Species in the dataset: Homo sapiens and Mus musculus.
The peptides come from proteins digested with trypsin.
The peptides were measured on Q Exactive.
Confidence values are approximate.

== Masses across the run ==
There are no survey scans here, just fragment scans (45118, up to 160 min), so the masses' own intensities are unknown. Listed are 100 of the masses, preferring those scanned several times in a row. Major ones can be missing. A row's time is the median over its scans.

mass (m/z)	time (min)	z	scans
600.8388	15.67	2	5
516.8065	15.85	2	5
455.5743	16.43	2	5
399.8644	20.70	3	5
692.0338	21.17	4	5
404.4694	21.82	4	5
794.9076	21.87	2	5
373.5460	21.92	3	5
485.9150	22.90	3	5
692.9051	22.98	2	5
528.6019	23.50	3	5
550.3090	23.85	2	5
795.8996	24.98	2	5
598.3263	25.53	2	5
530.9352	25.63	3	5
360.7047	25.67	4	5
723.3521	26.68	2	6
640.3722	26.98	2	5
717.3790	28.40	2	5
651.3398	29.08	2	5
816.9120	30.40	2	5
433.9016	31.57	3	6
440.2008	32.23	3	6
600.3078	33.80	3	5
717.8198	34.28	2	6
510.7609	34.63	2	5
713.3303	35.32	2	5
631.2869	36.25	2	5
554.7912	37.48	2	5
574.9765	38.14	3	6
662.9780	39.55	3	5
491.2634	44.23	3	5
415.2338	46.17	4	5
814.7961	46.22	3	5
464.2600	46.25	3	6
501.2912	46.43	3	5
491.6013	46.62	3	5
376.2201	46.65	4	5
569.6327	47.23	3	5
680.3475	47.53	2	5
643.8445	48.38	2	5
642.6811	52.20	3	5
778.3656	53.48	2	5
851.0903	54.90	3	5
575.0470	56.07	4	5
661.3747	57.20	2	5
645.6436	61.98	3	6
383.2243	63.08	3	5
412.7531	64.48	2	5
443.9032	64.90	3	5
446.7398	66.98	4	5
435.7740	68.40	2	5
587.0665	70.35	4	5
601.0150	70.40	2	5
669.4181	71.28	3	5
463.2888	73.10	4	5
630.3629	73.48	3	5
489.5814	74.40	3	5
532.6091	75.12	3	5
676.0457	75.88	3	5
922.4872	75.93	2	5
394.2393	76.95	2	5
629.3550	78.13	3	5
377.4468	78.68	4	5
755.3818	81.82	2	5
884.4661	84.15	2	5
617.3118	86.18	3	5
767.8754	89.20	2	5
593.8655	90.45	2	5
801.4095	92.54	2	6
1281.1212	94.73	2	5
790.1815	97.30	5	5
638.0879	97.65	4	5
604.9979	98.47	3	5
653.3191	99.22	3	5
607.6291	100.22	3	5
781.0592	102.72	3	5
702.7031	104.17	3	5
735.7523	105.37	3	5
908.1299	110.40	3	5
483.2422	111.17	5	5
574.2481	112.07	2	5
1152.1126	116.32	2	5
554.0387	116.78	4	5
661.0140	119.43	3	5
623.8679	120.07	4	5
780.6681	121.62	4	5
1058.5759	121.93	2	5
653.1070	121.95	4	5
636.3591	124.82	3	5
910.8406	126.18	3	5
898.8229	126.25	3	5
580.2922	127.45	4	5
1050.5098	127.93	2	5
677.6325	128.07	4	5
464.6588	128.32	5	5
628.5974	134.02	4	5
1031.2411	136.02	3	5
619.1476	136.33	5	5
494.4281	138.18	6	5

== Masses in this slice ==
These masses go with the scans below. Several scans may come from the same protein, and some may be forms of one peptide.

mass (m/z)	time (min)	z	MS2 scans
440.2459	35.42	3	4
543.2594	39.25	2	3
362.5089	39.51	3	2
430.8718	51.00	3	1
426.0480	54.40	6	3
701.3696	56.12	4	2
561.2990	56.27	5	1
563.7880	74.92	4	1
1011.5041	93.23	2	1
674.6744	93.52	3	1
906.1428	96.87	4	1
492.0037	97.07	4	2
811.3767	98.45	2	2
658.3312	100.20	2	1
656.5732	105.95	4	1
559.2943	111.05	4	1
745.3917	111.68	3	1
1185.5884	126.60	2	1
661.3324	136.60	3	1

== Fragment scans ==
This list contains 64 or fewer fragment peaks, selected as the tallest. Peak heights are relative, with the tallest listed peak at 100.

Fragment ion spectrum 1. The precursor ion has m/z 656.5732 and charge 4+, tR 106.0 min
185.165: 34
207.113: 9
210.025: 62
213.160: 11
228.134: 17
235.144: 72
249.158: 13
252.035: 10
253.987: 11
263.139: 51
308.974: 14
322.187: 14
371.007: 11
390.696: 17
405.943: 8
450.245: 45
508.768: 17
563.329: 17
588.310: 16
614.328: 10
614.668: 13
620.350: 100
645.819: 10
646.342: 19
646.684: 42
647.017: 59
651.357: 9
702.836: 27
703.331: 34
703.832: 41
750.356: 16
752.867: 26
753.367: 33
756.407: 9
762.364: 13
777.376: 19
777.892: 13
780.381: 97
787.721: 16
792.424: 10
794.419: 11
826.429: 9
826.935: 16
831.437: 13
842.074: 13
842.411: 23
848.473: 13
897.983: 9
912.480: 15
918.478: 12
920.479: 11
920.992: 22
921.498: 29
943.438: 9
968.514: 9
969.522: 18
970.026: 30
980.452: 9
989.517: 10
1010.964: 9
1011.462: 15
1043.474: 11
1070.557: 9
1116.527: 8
Peak labels: 322.187 (y2), 450.245 (y3), 563.329 (y4), 620.350 (y5), 780.381 (y6), 390.696 (y6^2), 943.438 (y7), 1010.964 (y17^2), 787.721 (y20^3), 842.074 (y21^3), 263.139 (b2), 235.144 (a2), 842.411 (y21^3 M+1), 1011.462 (y17^2 M+1)
Peptide call: VYINLDKETKTGTC(cam)GYC(cam)GLQFR [very likely]

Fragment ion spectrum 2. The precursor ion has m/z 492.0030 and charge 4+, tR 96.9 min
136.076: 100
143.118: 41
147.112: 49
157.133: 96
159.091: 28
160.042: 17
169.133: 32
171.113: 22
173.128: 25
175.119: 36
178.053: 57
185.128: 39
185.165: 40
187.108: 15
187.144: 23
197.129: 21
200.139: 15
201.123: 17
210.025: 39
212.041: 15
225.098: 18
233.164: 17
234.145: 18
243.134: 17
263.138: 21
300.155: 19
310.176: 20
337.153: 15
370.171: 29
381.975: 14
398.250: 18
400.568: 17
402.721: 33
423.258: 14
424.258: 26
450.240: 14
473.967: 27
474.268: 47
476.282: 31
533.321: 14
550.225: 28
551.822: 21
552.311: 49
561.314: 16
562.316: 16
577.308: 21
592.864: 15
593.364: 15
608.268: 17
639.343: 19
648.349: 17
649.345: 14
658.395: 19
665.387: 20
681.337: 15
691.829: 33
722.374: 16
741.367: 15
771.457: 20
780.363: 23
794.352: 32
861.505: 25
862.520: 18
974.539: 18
Peak labels: 147.112 (y1), 234.145 (y2), 337.153 (y3), 450.240 (y4), 780.363 (y7), 691.829 (y12^2), 741.367 (y13^2), 185.128 (b2), 157.133 (a2)
Peptide call: ALADLVHSHIQSNELCSK [very likely]

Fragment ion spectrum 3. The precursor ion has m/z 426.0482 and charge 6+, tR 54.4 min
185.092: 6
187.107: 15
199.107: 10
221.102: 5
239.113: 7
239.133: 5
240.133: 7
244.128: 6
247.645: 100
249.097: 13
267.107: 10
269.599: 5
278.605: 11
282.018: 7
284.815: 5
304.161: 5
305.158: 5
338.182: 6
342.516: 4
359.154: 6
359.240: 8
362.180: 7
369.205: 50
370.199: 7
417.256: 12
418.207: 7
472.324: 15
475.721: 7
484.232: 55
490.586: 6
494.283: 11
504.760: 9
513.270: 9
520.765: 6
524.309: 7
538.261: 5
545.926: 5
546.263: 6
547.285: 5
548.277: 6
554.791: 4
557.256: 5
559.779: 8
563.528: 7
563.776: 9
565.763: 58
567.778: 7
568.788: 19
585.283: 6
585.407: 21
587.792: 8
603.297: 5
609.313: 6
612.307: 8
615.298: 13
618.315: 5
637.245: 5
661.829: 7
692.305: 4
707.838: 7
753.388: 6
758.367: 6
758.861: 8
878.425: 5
Peak labels: 494.283 (y3), 247.645 (y3^2), 609.313 (y4), 305.158 (y4^2), 369.205 (y5^2), 284.815 (y6^3), 484.232 (y7^2), 565.763 (y8^2), 615.298 (y9^2), 707.838 (y11^2), 758.367 (y12^2), 585.283 (y14^3), 187.107 (b2), 239.133 (y3-17^2), 418.207 (y6-17^2), 475.721 (y7-17^2), 557.256 (y8-17^2), 185.092 (int SP), 199.107 (int PT), 221.102 (int TH-18), 239.113 (int TH), 244.128 (int DK), 338.182 (int VTH), 359.154 (int DDK)
Peptide call: VSPTGEKVTHTGQVYDDKDYRR [near certain]

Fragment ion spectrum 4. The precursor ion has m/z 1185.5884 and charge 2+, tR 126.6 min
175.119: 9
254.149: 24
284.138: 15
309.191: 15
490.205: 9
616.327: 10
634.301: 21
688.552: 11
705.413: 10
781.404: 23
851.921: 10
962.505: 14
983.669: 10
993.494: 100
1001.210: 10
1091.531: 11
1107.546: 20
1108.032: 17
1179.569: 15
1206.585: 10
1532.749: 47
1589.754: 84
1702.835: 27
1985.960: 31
Peak labels: 175.119 (y1), 634.301 (y5), 962.505 (y8), 1091.531 (y9), 1206.585 (y10), 1532.749 (y13), 1589.754 (y14), 1702.835 (y15), 851.921 (y15^2), 1985.960 (y17), 993.494 (y17^2), 1107.546 (y19^2), 254.149 (b3), 781.404 (b7), 284.138 (int PW)
Peptide call: VGPMPWLGPQTDESIKGLC(cam)ER [near certain]

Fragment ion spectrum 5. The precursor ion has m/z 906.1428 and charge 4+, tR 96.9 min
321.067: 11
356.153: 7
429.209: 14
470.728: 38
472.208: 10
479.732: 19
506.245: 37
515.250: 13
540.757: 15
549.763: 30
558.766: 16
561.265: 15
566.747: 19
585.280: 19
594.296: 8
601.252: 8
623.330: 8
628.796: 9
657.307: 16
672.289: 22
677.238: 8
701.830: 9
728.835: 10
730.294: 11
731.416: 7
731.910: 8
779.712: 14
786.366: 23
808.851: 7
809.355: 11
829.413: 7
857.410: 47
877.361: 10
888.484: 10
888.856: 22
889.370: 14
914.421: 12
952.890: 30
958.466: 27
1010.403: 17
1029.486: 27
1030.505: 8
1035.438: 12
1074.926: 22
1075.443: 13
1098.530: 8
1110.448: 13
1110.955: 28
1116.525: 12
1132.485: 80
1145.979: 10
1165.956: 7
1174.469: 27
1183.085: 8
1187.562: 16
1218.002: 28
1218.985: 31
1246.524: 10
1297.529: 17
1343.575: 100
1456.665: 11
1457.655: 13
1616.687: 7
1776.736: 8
Peak labels: none made
Peptide call: unassigned

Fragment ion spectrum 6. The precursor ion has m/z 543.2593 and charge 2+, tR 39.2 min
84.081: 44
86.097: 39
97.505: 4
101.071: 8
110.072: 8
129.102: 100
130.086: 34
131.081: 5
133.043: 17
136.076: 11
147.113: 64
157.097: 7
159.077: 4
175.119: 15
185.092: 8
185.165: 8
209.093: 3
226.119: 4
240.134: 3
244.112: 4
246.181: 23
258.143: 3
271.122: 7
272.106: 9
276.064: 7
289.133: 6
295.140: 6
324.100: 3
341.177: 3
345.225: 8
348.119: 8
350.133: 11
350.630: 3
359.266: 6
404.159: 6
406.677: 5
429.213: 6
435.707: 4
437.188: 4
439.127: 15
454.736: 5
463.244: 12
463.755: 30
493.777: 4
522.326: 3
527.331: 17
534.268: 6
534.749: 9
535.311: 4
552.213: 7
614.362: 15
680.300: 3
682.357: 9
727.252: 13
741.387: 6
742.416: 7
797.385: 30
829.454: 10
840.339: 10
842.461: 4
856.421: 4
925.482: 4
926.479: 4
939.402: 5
Peak labels: 147.113 (y1), 246.181 (y2), 359.266 (y3), 522.326 (y4), 682.357 (y5), 797.385 (y6), 925.482 (y7), 463.244 (y7^2), 289.133 (b2), 404.159 (b3), 727.252 (b5), 840.339 (b6), 939.402 (b7), 129.102 (y1-18), 130.086 (y1-17), 454.736 (y7-17^2), 271.122 (b2-18), 272.106 (b2-17), 133.043 (a1), 534.749 (parent-17^2), 276.064 (int DC(cam)), 324.100 (int C(cam)Y), 437.188 (int C(cam)YL), 439.127 (int DC(cam)Y), 552.213 (int DC(cam)YL), 84.081 (imm K-17), 86.097 (imm L/I), 136.076 (imm Y), 926.479 (y7 M+1)
Peptide call: C(cam)KDC(cam)YLVK [near certain]

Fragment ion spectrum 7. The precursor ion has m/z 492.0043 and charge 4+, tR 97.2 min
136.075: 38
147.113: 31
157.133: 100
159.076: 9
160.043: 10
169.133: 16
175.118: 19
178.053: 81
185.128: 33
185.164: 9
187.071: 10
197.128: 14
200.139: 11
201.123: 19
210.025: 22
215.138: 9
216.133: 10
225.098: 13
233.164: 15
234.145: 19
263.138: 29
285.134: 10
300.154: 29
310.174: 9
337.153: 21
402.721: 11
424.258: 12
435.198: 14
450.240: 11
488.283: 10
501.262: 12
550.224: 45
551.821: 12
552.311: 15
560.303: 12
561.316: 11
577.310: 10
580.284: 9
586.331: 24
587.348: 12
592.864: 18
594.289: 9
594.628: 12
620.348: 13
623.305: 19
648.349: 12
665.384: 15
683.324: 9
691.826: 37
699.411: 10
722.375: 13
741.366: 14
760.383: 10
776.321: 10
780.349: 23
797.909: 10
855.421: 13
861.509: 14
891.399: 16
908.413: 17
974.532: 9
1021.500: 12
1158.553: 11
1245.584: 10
Same precursor as scan 2 and at about the same time. The peaks in common include scan 2's b2, y1, y2, y3, y4, y7, y12^2 and y13^2.
Peak labels: 147.113 (y1), 234.145 (y2), 337.153 (y3), 450.240 (y4), 780.349 (y7), 908.413 (y8), 1021.500 (y9), 1158.553 (y10), 1245.584 (y11), 623.305 (y11^2), 691.826 (y12^2), 741.366 (y13^2), 797.909 (y14^2), 855.421 (y15^2), 594.289 (y16^3), 185.128 (b2), 216.133 (y2-18), 891.399 (y8-17), 683.324 (y12-17^2), 157.133 (a2), 300.154 (int LAD), 594.628 (y16^3 M+1)
Peptide call: ALADLVHSHIQSNELCSK [near certain]

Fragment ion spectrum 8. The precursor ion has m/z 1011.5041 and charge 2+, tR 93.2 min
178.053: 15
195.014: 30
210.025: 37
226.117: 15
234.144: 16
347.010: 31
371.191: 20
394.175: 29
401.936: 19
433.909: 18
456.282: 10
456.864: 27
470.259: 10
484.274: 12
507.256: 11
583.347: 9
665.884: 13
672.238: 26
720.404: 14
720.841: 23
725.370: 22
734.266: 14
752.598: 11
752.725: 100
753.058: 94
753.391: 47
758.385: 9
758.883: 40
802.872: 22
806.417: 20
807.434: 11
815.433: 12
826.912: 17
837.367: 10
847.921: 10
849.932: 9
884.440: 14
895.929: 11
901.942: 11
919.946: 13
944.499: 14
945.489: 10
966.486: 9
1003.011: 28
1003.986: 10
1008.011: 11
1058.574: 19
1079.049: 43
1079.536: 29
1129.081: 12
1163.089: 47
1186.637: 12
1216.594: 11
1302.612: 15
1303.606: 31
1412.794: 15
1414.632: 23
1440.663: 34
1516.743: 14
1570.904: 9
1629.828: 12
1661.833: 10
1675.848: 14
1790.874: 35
Relative to scan 7, this peptide measures about 57.01 Da heavier. Recurring here: that scan's y2. Shifted by that mass: scan 7's y4 to 507.256, y7 to 837.367, y11 to 1302.612.
Peak labels: 234.144 (y2), 394.175 (y3), 507.256 (y4), 837.367 (y7), 1302.612 (y11), 371.191 (b4), 484.274 (b5), 583.347 (b6), 720.404 (b7), 807.434 (b8), 944.499 (b9), 758.385 (b14^2), 806.417 (b15-17^2), 456.282 (a5), 1003.011 (parent-17^2)
Peptide call: ALADLVHSHIQSNELC(cam)SK [near certain]

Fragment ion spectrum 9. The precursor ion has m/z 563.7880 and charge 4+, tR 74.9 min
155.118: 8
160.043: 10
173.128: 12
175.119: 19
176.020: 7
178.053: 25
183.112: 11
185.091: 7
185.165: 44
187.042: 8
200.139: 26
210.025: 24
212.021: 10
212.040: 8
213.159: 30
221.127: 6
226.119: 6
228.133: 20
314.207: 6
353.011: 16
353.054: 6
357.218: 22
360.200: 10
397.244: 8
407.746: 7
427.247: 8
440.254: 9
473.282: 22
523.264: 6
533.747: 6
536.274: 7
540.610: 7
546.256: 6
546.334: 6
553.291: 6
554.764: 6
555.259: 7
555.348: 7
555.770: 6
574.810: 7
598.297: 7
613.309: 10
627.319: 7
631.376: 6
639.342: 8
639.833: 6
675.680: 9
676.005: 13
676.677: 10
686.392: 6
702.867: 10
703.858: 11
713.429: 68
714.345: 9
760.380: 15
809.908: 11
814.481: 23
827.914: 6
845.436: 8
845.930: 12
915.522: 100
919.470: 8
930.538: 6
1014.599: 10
Peak labels: 175.119 (y1), 360.200 (y3), 473.282 (y4), 686.392 (y6), 919.470 (y16^2), 613.309 (y16^3), 574.810 (b10^2), 639.342 (b11^2), 703.858 (b12^2)
Peptide call: EREKLHAVNAEEC(cam)NVLQGR [very likely]
Looks chimeric with: IVTTPQTVLR, charge 2, m/z 564.34; its peaks: 213.159 (b2), 314.207 (b3), 713.429 (y6), 814.481 (y7), 915.522 (y8), 1014.599 (y9)

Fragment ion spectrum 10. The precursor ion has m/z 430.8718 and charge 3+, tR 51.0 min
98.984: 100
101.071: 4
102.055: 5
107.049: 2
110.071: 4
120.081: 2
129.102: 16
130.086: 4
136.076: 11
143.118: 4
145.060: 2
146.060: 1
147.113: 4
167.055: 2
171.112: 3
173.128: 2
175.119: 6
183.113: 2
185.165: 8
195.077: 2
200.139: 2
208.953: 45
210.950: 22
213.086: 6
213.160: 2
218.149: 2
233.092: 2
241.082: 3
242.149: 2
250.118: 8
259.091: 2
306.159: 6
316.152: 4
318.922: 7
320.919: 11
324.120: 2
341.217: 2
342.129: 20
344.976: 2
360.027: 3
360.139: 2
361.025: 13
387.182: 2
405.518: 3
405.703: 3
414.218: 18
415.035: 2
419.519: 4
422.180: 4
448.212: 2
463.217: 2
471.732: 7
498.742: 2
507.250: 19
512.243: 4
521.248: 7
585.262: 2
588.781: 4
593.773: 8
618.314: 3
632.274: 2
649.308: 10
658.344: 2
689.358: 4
Peak labels: 175.119 (y1), 306.159 (y2), 414.218 (y6^2), 471.732 (y7^2), 507.250 (y8^2), 588.781 (y9^2), 405.703 (y6-17^2), 463.217 (y7-17^2), 498.742 (y8-17^2), 250.118 (a2), 102.055 (imm E), 110.071 (imm H), 136.076 (imm Y)
Peptide call: NYADHVREMR [near certain]

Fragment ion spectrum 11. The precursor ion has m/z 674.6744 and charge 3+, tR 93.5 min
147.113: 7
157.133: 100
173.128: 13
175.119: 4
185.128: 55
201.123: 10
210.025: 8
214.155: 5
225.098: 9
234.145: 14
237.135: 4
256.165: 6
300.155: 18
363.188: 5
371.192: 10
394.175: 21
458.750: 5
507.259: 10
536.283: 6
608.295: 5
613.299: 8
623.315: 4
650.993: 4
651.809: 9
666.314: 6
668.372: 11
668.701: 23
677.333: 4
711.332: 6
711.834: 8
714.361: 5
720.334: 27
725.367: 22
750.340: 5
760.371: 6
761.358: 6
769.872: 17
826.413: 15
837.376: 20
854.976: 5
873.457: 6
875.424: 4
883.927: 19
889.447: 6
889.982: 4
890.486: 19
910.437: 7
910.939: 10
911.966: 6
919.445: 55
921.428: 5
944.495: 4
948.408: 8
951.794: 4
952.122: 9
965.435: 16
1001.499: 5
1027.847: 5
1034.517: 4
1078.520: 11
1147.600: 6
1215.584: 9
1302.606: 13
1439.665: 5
Same neutral mass as scan 8, at another charge and at about the same time. The peaks in common include that scan's b4, b9, y2, y3, y4, y7 and y11.
Peak labels: 147.113 (y1), 234.145 (y2), 394.175 (y3), 507.259 (y4), 750.340 (y6), 837.376 (y7), 965.435 (y8), 1078.520 (y9), 1215.584 (y10), 608.295 (y10^2), 1302.606 (y11), 651.809 (y11^2), 1439.665 (y12), 720.334 (y12^2), 769.872 (y13^2), 826.413 (y14^2), 883.927 (y15^2), 919.445 (y16^2), 613.299 (y16^3), 650.993 (y17^3), 185.128 (b2), 256.165 (b3), 371.192 (b4), 944.495 (b9), 948.408 (y8-17), 711.332 (y12-18^2), 761.358 (y13-17^2), 910.437 (y16-18^2), 910.939 (y16-17^2), 157.133 (a2), 225.098 (int HS), 237.135 (int VH), 300.155 (int LAD), 711.834 (y12-18^2 M+1)
Peptide call: ALADLVHSHIQSNELC(cam)SK [near certain]

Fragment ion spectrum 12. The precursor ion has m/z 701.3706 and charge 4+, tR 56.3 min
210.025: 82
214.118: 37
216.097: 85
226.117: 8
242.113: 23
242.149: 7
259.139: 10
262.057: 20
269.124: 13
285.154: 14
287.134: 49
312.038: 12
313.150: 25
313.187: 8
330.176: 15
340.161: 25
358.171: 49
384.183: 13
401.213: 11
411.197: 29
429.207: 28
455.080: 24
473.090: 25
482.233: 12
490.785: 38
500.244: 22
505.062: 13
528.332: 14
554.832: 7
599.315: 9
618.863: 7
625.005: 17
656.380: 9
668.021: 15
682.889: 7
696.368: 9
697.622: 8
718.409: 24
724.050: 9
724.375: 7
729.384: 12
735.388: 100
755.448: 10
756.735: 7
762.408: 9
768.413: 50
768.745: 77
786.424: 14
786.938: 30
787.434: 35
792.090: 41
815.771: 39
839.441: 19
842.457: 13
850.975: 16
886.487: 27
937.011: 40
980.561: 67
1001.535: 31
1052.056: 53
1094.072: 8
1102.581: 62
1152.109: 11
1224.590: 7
Peak labels: 528.332 (y4), 656.380 (y5), 755.448 (y6), 980.561 (y8), 490.785 (y8^2), 554.832 (y9^2), 618.863 (y11^2), 682.889 (y12^2), 718.409 (y13^2), 786.938 (y14^2), 850.975 (y15^2), 886.487 (y16^2), 937.011 (y17^2), 625.005 (y17^3), 1001.535 (y18^2), 668.021 (y18^3), 1052.056 (y19^2), 1102.581 (y20^2), 735.388 (y20^3), 1152.109 (y21^2), 768.413 (y21^3), 792.090 (y22^3), 815.771 (y23^3), 839.441 (y24^3), 216.097 (b3), 287.134 (b4), 358.171 (b5), 429.207 (b6), 500.244 (b7), 599.315 (b8), 842.457 (y15-17^2), 1094.072 (y20-17^2), 269.124 (b4-18), 340.161 (b5-18), 411.197 (b6-18), 482.233 (b7-18), 259.139 (a4), 330.176 (a5), 401.213 (a6), 214.118 (int AAA), 226.117 (int PQ), 242.149 (int AAV), 285.154 (int AAAA), 313.187 (int AAAV), 768.745 (y21^3 M+1), 787.434 (y14^2 M+1)
Peptide call: SGAAAAAVTTETAQHAQGAKPQVQPQKR [near certain]

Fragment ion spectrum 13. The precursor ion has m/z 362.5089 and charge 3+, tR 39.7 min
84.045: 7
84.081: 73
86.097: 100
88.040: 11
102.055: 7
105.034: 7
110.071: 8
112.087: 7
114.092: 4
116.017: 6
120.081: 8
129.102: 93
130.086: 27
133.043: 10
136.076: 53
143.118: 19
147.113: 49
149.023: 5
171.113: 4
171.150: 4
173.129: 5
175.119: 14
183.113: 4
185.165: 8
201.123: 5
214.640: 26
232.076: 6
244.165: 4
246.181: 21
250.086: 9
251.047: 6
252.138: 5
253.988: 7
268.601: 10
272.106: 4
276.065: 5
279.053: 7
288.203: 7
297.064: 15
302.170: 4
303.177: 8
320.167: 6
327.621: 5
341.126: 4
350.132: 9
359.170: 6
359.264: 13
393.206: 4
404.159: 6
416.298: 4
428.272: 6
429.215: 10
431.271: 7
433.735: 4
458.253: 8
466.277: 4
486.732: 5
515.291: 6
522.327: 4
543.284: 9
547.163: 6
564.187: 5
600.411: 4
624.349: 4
Same neutral mass as scan 6, at another charge and at about the same time. The peaks in common include scan 6's b3, y1, y2, y3 and y4.
Peak labels: 147.113 (y1), 246.181 (y2), 359.264 (y3), 522.327 (y4), 404.159 (b3), 564.187 (b4), 129.102 (y1-18), 130.086 (y1-17), 272.106 (b2-17), 547.163 (b4-17), 133.043 (a1), 84.081 (imm K-17), 86.097 (imm L/I), 88.040 (imm D), 136.076 (imm Y)
Peptide call: C(cam)KDC(cam)YLVK [near certain]

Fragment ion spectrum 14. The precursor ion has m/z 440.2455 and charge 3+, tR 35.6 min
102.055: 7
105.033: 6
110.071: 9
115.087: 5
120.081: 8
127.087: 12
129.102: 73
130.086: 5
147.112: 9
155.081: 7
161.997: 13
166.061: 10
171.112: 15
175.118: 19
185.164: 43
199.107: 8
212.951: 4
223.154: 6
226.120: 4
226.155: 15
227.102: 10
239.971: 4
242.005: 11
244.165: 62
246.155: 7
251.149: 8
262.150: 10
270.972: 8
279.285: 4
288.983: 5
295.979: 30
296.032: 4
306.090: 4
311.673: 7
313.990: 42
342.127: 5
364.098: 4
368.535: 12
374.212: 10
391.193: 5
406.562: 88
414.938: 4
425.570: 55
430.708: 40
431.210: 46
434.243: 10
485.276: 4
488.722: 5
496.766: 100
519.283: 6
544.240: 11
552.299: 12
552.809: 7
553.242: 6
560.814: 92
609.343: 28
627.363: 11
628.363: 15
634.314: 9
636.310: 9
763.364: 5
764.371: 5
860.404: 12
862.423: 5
Peak labels: 175.118 (y1), 311.673 (y4^2), 496.766 (y7^2), 560.814 (y8^2), 374.212 (y8^3), 609.343 (y9^2), 406.562 (y9^3), 199.107 (b2), 862.423 (y6-17), 552.299 (y8-17^2), 171.112 (a2), 434.243 (parent-18^3), 102.055 (imm E)
Peptide call: TPKIQEQYRR [near certain]

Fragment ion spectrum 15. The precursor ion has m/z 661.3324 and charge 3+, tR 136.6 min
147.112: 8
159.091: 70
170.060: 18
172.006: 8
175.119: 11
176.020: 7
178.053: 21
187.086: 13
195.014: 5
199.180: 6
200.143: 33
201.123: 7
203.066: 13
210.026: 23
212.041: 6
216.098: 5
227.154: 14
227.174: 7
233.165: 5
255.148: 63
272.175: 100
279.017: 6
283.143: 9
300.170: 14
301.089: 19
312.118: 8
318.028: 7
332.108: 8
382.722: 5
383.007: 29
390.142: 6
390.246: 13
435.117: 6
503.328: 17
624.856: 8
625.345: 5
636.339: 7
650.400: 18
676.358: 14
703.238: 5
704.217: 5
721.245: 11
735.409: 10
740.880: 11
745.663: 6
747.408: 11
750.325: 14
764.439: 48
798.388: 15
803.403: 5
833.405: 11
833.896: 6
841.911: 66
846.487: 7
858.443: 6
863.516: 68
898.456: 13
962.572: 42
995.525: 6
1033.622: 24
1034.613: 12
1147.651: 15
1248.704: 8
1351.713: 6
Peak labels: 147.112 (y1), 390.246 (y3), 503.328 (y4), 650.400 (y5), 764.439 (y6), 382.722 (y6^2), 863.516 (y7), 962.572 (y8), 1033.622 (y9), 1147.651 (y10), 1248.704 (y11), 624.856 (y11^2), 1351.713 (y12), 676.358 (y12^2), 740.880 (y13^2), 798.388 (y14^2), 841.911 (y15^2), 898.456 (y16^2), 300.170 (b2), 747.408 (y6-17), 846.487 (y7-17), 833.405 (y15-17^2), 272.175 (a2), 201.123 (int LS), 203.066 (int SD), 216.098 (int TN), 332.108 (int SDE), 390.142 (int CTNA), 435.117 (int SDEC), 159.091 (imm W)
Peptide call: WLSDECTNAVVNFLSRK [near certain]

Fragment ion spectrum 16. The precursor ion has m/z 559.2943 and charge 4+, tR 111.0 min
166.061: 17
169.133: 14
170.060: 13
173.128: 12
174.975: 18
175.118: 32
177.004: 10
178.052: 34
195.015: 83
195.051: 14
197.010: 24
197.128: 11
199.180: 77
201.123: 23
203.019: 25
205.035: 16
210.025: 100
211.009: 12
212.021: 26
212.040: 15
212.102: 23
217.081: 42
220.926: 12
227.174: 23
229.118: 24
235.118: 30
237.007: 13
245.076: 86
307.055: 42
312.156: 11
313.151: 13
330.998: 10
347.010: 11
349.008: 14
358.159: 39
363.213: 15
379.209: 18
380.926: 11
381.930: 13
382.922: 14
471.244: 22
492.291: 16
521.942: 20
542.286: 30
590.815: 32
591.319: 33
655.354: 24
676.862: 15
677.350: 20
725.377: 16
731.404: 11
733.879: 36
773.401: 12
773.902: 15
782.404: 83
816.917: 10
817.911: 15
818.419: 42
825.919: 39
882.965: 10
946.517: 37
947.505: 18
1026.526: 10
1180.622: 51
Peak labels: 175.118 (y1), 379.209 (y3), 492.291 (y4), 655.354 (y5), 818.419 (y6), 946.517 (y7), 542.286 (y8^2), 1180.622 (y9), 590.815 (y9^2), 676.862 (y11^2), 733.879 (y12^2), 782.404 (y13^2), 521.942 (y13^3), 825.919 (y14^2), 227.174 (b2), 471.244 (b4), 773.401 (y13-18^2), 816.917 (y14-18^2), 199.180 (a2), 313.151 (int PNT), 358.159 (int LDE), 363.213 (int PHK), 591.319 (y9^2 M+1), 773.902 (y13-18^2 M+1)
Peptide call: LLDELSPNTAPHKYYIGFR [near certain]

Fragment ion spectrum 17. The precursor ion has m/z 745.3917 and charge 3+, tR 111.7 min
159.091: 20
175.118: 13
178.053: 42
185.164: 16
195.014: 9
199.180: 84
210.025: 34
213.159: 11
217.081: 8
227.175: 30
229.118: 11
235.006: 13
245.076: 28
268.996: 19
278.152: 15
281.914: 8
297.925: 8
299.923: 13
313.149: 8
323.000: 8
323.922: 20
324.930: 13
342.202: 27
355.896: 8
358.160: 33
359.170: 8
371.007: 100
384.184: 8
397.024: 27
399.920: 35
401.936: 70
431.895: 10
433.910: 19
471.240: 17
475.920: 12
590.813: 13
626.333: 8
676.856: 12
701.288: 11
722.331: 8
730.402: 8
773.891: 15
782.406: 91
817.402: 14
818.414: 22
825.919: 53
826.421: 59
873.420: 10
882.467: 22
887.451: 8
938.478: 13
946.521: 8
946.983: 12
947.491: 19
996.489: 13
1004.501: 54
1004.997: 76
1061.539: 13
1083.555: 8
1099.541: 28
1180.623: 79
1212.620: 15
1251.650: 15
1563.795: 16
The same neutral mass as scan 16, in a different charge state. The peaks in common include scan 16's y1, y6, y7, y9, y9^2, y11^2, y13^2 and y14^2.
Peak labels: 175.118 (y1), 818.414 (y6), 946.521 (y7), 1083.555 (y8), 1180.623 (y9), 590.813 (y9^2), 1251.650 (y10), 626.333 (y10^2), 676.856 (y11^2), 1563.795 (y13), 782.406 (y13^2), 825.919 (y14^2), 946.983 (y16^2), 1004.501 (y17^2), 227.175 (b2), 342.202 (b3), 471.240 (b4), 882.467 (b8), 773.891 (y13-17^2), 817.402 (y14-17^2), 938.478 (y16-17^2), 199.180 (a2), 217.081 (int DE-28), 229.118 (int LD), 245.076 (int DE), 313.149 (int PNT), 358.160 (int LDE), 384.184 (int PNTA), 826.421 (y14^2 M+1), 947.491 (y16^2 M+1), 1004.997 (y17^2 M+1)
Peptide call: LLDELSPNTAPHKYYIGFR [near certain]

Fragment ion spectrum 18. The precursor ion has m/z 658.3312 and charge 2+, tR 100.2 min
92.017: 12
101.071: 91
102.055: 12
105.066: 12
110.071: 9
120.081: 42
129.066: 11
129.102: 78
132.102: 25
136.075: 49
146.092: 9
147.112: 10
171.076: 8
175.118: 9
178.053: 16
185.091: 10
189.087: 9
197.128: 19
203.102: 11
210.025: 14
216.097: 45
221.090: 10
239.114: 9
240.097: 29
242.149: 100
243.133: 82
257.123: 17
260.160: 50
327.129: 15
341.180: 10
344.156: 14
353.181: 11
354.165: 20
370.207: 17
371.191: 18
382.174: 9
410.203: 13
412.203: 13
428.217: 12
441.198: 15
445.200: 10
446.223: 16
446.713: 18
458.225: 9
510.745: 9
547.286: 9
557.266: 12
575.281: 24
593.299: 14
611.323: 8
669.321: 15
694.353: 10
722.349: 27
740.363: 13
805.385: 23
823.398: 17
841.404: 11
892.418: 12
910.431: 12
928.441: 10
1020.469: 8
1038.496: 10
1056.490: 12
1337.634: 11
Peak labels: 132.102 (y1), 260.160 (y2), 446.223 (b4), 593.299 (b5), 740.363 (b6), 841.404 (b7), 928.441 (b8), 1056.490 (b9), 242.149 (y2-18), 243.133 (y2-17), 370.207 (y3-18), 371.191 (y3-17), 458.225 (y4-17), 341.180 (b3-18), 428.217 (b4-18), 575.281 (b5-18), 722.349 (b6-18), 823.398 (b7-18), 412.203 (b7-18^2), 910.431 (b8-18), 1038.496 (b9-18), 102.055 (a1), 203.102 (a2), 344.156 (int SQQ), 382.174 (int SFF), 445.200 (int TSQQ), 101.071 (imm Q), 120.081 (imm F)
Peptide call: ETKSFFTSQQL [near certain]

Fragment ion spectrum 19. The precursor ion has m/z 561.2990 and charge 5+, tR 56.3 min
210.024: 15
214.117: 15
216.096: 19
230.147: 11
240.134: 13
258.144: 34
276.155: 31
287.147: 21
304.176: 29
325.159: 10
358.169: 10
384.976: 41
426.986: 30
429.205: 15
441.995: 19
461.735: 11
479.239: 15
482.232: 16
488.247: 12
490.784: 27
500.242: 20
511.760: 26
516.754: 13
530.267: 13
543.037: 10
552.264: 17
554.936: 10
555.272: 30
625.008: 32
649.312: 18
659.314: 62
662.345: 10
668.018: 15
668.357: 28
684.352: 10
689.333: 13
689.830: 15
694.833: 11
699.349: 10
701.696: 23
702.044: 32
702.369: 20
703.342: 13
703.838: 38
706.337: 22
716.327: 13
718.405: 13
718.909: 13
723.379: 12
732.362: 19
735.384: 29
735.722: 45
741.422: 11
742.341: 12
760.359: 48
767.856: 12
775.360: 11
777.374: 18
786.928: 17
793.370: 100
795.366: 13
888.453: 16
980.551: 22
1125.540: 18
Same neutral mass as scan 12, at another charge and at about the same time. Recurring here: that scan's b7, y8, y8^2, y13^2, y14^2, y17^3, y18^3 and y20^3.
Peak labels: 980.551 (y8), 490.784 (y8^2), 718.405 (y13^2), 786.928 (y14^2), 625.008 (y17^3), 668.018 (y18^3), 701.696 (y19^3), 735.384 (y20^3), 216.096 (b3), 358.169 (b5), 429.205 (b6), 500.242 (b7), 482.232 (b7-18), 775.360 (b17-17^2), 668.357 (y18^3 M+1), 718.909 (y13^2 M+1), 735.722 (y20^3 M+1)
Peptide call: SGAAAAAVTTETAQHAQGAKPQVQPQKR [very likely]
Looks chimeric with: FRPEETKSGPFEEK, charge 3, m/z 560.95; its peaks: 276.155 (y2), 304.176 (b2), 530.267 (b4), 552.264 (y4), 649.312 (y5), 706.337 (y6), 760.359 (b6), 793.370 (y7), 888.453 (b7)

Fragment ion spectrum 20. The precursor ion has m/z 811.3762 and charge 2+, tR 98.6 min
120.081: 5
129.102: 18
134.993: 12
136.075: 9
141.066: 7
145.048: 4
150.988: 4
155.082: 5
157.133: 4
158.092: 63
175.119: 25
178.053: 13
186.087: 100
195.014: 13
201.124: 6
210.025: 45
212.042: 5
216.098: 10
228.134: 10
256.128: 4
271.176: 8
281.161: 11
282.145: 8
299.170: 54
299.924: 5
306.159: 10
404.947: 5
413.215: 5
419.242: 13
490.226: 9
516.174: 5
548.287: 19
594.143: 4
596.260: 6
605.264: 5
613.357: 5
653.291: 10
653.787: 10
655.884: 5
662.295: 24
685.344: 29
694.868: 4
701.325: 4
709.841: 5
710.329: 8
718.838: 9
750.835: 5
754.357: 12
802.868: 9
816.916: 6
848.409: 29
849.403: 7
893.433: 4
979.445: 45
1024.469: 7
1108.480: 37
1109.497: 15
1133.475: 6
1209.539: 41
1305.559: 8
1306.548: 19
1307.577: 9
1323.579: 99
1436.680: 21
Peak labels: 175.119 (y1), 306.159 (y2), 419.242 (y3), 548.287 (y4), 685.344 (y5), 848.409 (y6), 979.445 (y7), 490.226 (y7^2), 1108.480 (y8), 1209.539 (y9), 605.264 (y9^2), 1323.579 (y10), 662.295 (y10^2), 1436.680 (y11), 718.838 (y11^2), 754.357 (y12^2), 186.087 (b2), 299.170 (b3), 413.215 (b4), 596.260 (y9-18^2), 1305.559 (y10-18), 1306.548 (y10-17), 653.291 (y10-18^2), 653.787 (y10-17^2), 709.841 (y11-18^2), 710.329 (y11-17^2), 281.161 (b3-18), 282.145 (b3-17), 158.092 (a2), 271.176 (a3), 802.868 (parent-17^2), 216.098 (int NT), 228.134 (int IN), 136.075 (imm Y)
Peptide call: NAINTEMYHEIMR [near certain]

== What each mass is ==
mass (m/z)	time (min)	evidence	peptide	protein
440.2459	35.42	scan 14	TPKIQEQYRR	FECH
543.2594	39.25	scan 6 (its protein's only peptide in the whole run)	C(cam)KDC(cam)YLVK	MRPL36 (rests on one peptide)
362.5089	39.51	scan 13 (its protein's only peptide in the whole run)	C(cam)KDC(cam)YLVK	MRPL36 (rests on one peptide)
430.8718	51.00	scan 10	NYADHVREMR	FAHD1
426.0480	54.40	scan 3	VSPTGEKVTHTGQVYDDKDYRR	NDUFS6
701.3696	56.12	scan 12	SGAAAAAVTTETAQHAQGAKPQVQPQKR	FECH
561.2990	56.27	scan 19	SGAAAAAVTTETAQHAQGAKPQVQPQKR	FECH
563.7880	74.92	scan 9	EREKLHAVNAEEC(cam)NVLQGR	ECI2
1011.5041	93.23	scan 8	ALADLVHSHIQSNELC(cam)SK	FECH
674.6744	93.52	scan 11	ALADLVHSHIQSNELC(cam)SK	FECH
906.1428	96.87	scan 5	unknown	-
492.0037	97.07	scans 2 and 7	ALADLVHSHIQSNELCSK	FECH
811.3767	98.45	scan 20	NAINTEMYHEIMR	ECI2
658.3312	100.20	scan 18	ETKSFFTSQQL	FECH
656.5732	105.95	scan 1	VYINLDKETKTGTC(cam)GYC(cam)GLQFR	NDUFS6
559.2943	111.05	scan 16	LLDELSPNTAPHKYYIGFR	FECH
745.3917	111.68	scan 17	LLDELSPNTAPHKYYIGFR	FECH
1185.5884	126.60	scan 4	VGPMPWLGPQTDESIKGLC(cam)ER	FECH
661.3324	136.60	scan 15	WLSDECTNAVVNFLSRK	ECI2

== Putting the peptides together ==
- Scans 1 and 3: 2 peptides of NADH dehydrogenase [ubiquinone] iron-sulfur protein 6, mitochondrial (NDUFS6, O75380). These scans cover residues 32-53 and 99-120 of its 124 residues.
- Scans 2, 4, 7, 8, 11, 12, 14, 16, 17, 18 and 19: 6 peptides of Ferrochelatase, mitochondrial (FECH, P22830). These scans cover residues 38-65, 116-125, 146-164, 305-325, 380-397 and 413-423 of its 423 residues.
- Scans 9, 15 and 20: 3 peptides of Enoyl-CoA delta isomerase 2 (ECI2, O75521). These scans cover residues 162-174 and 356-391 of its 394 residues.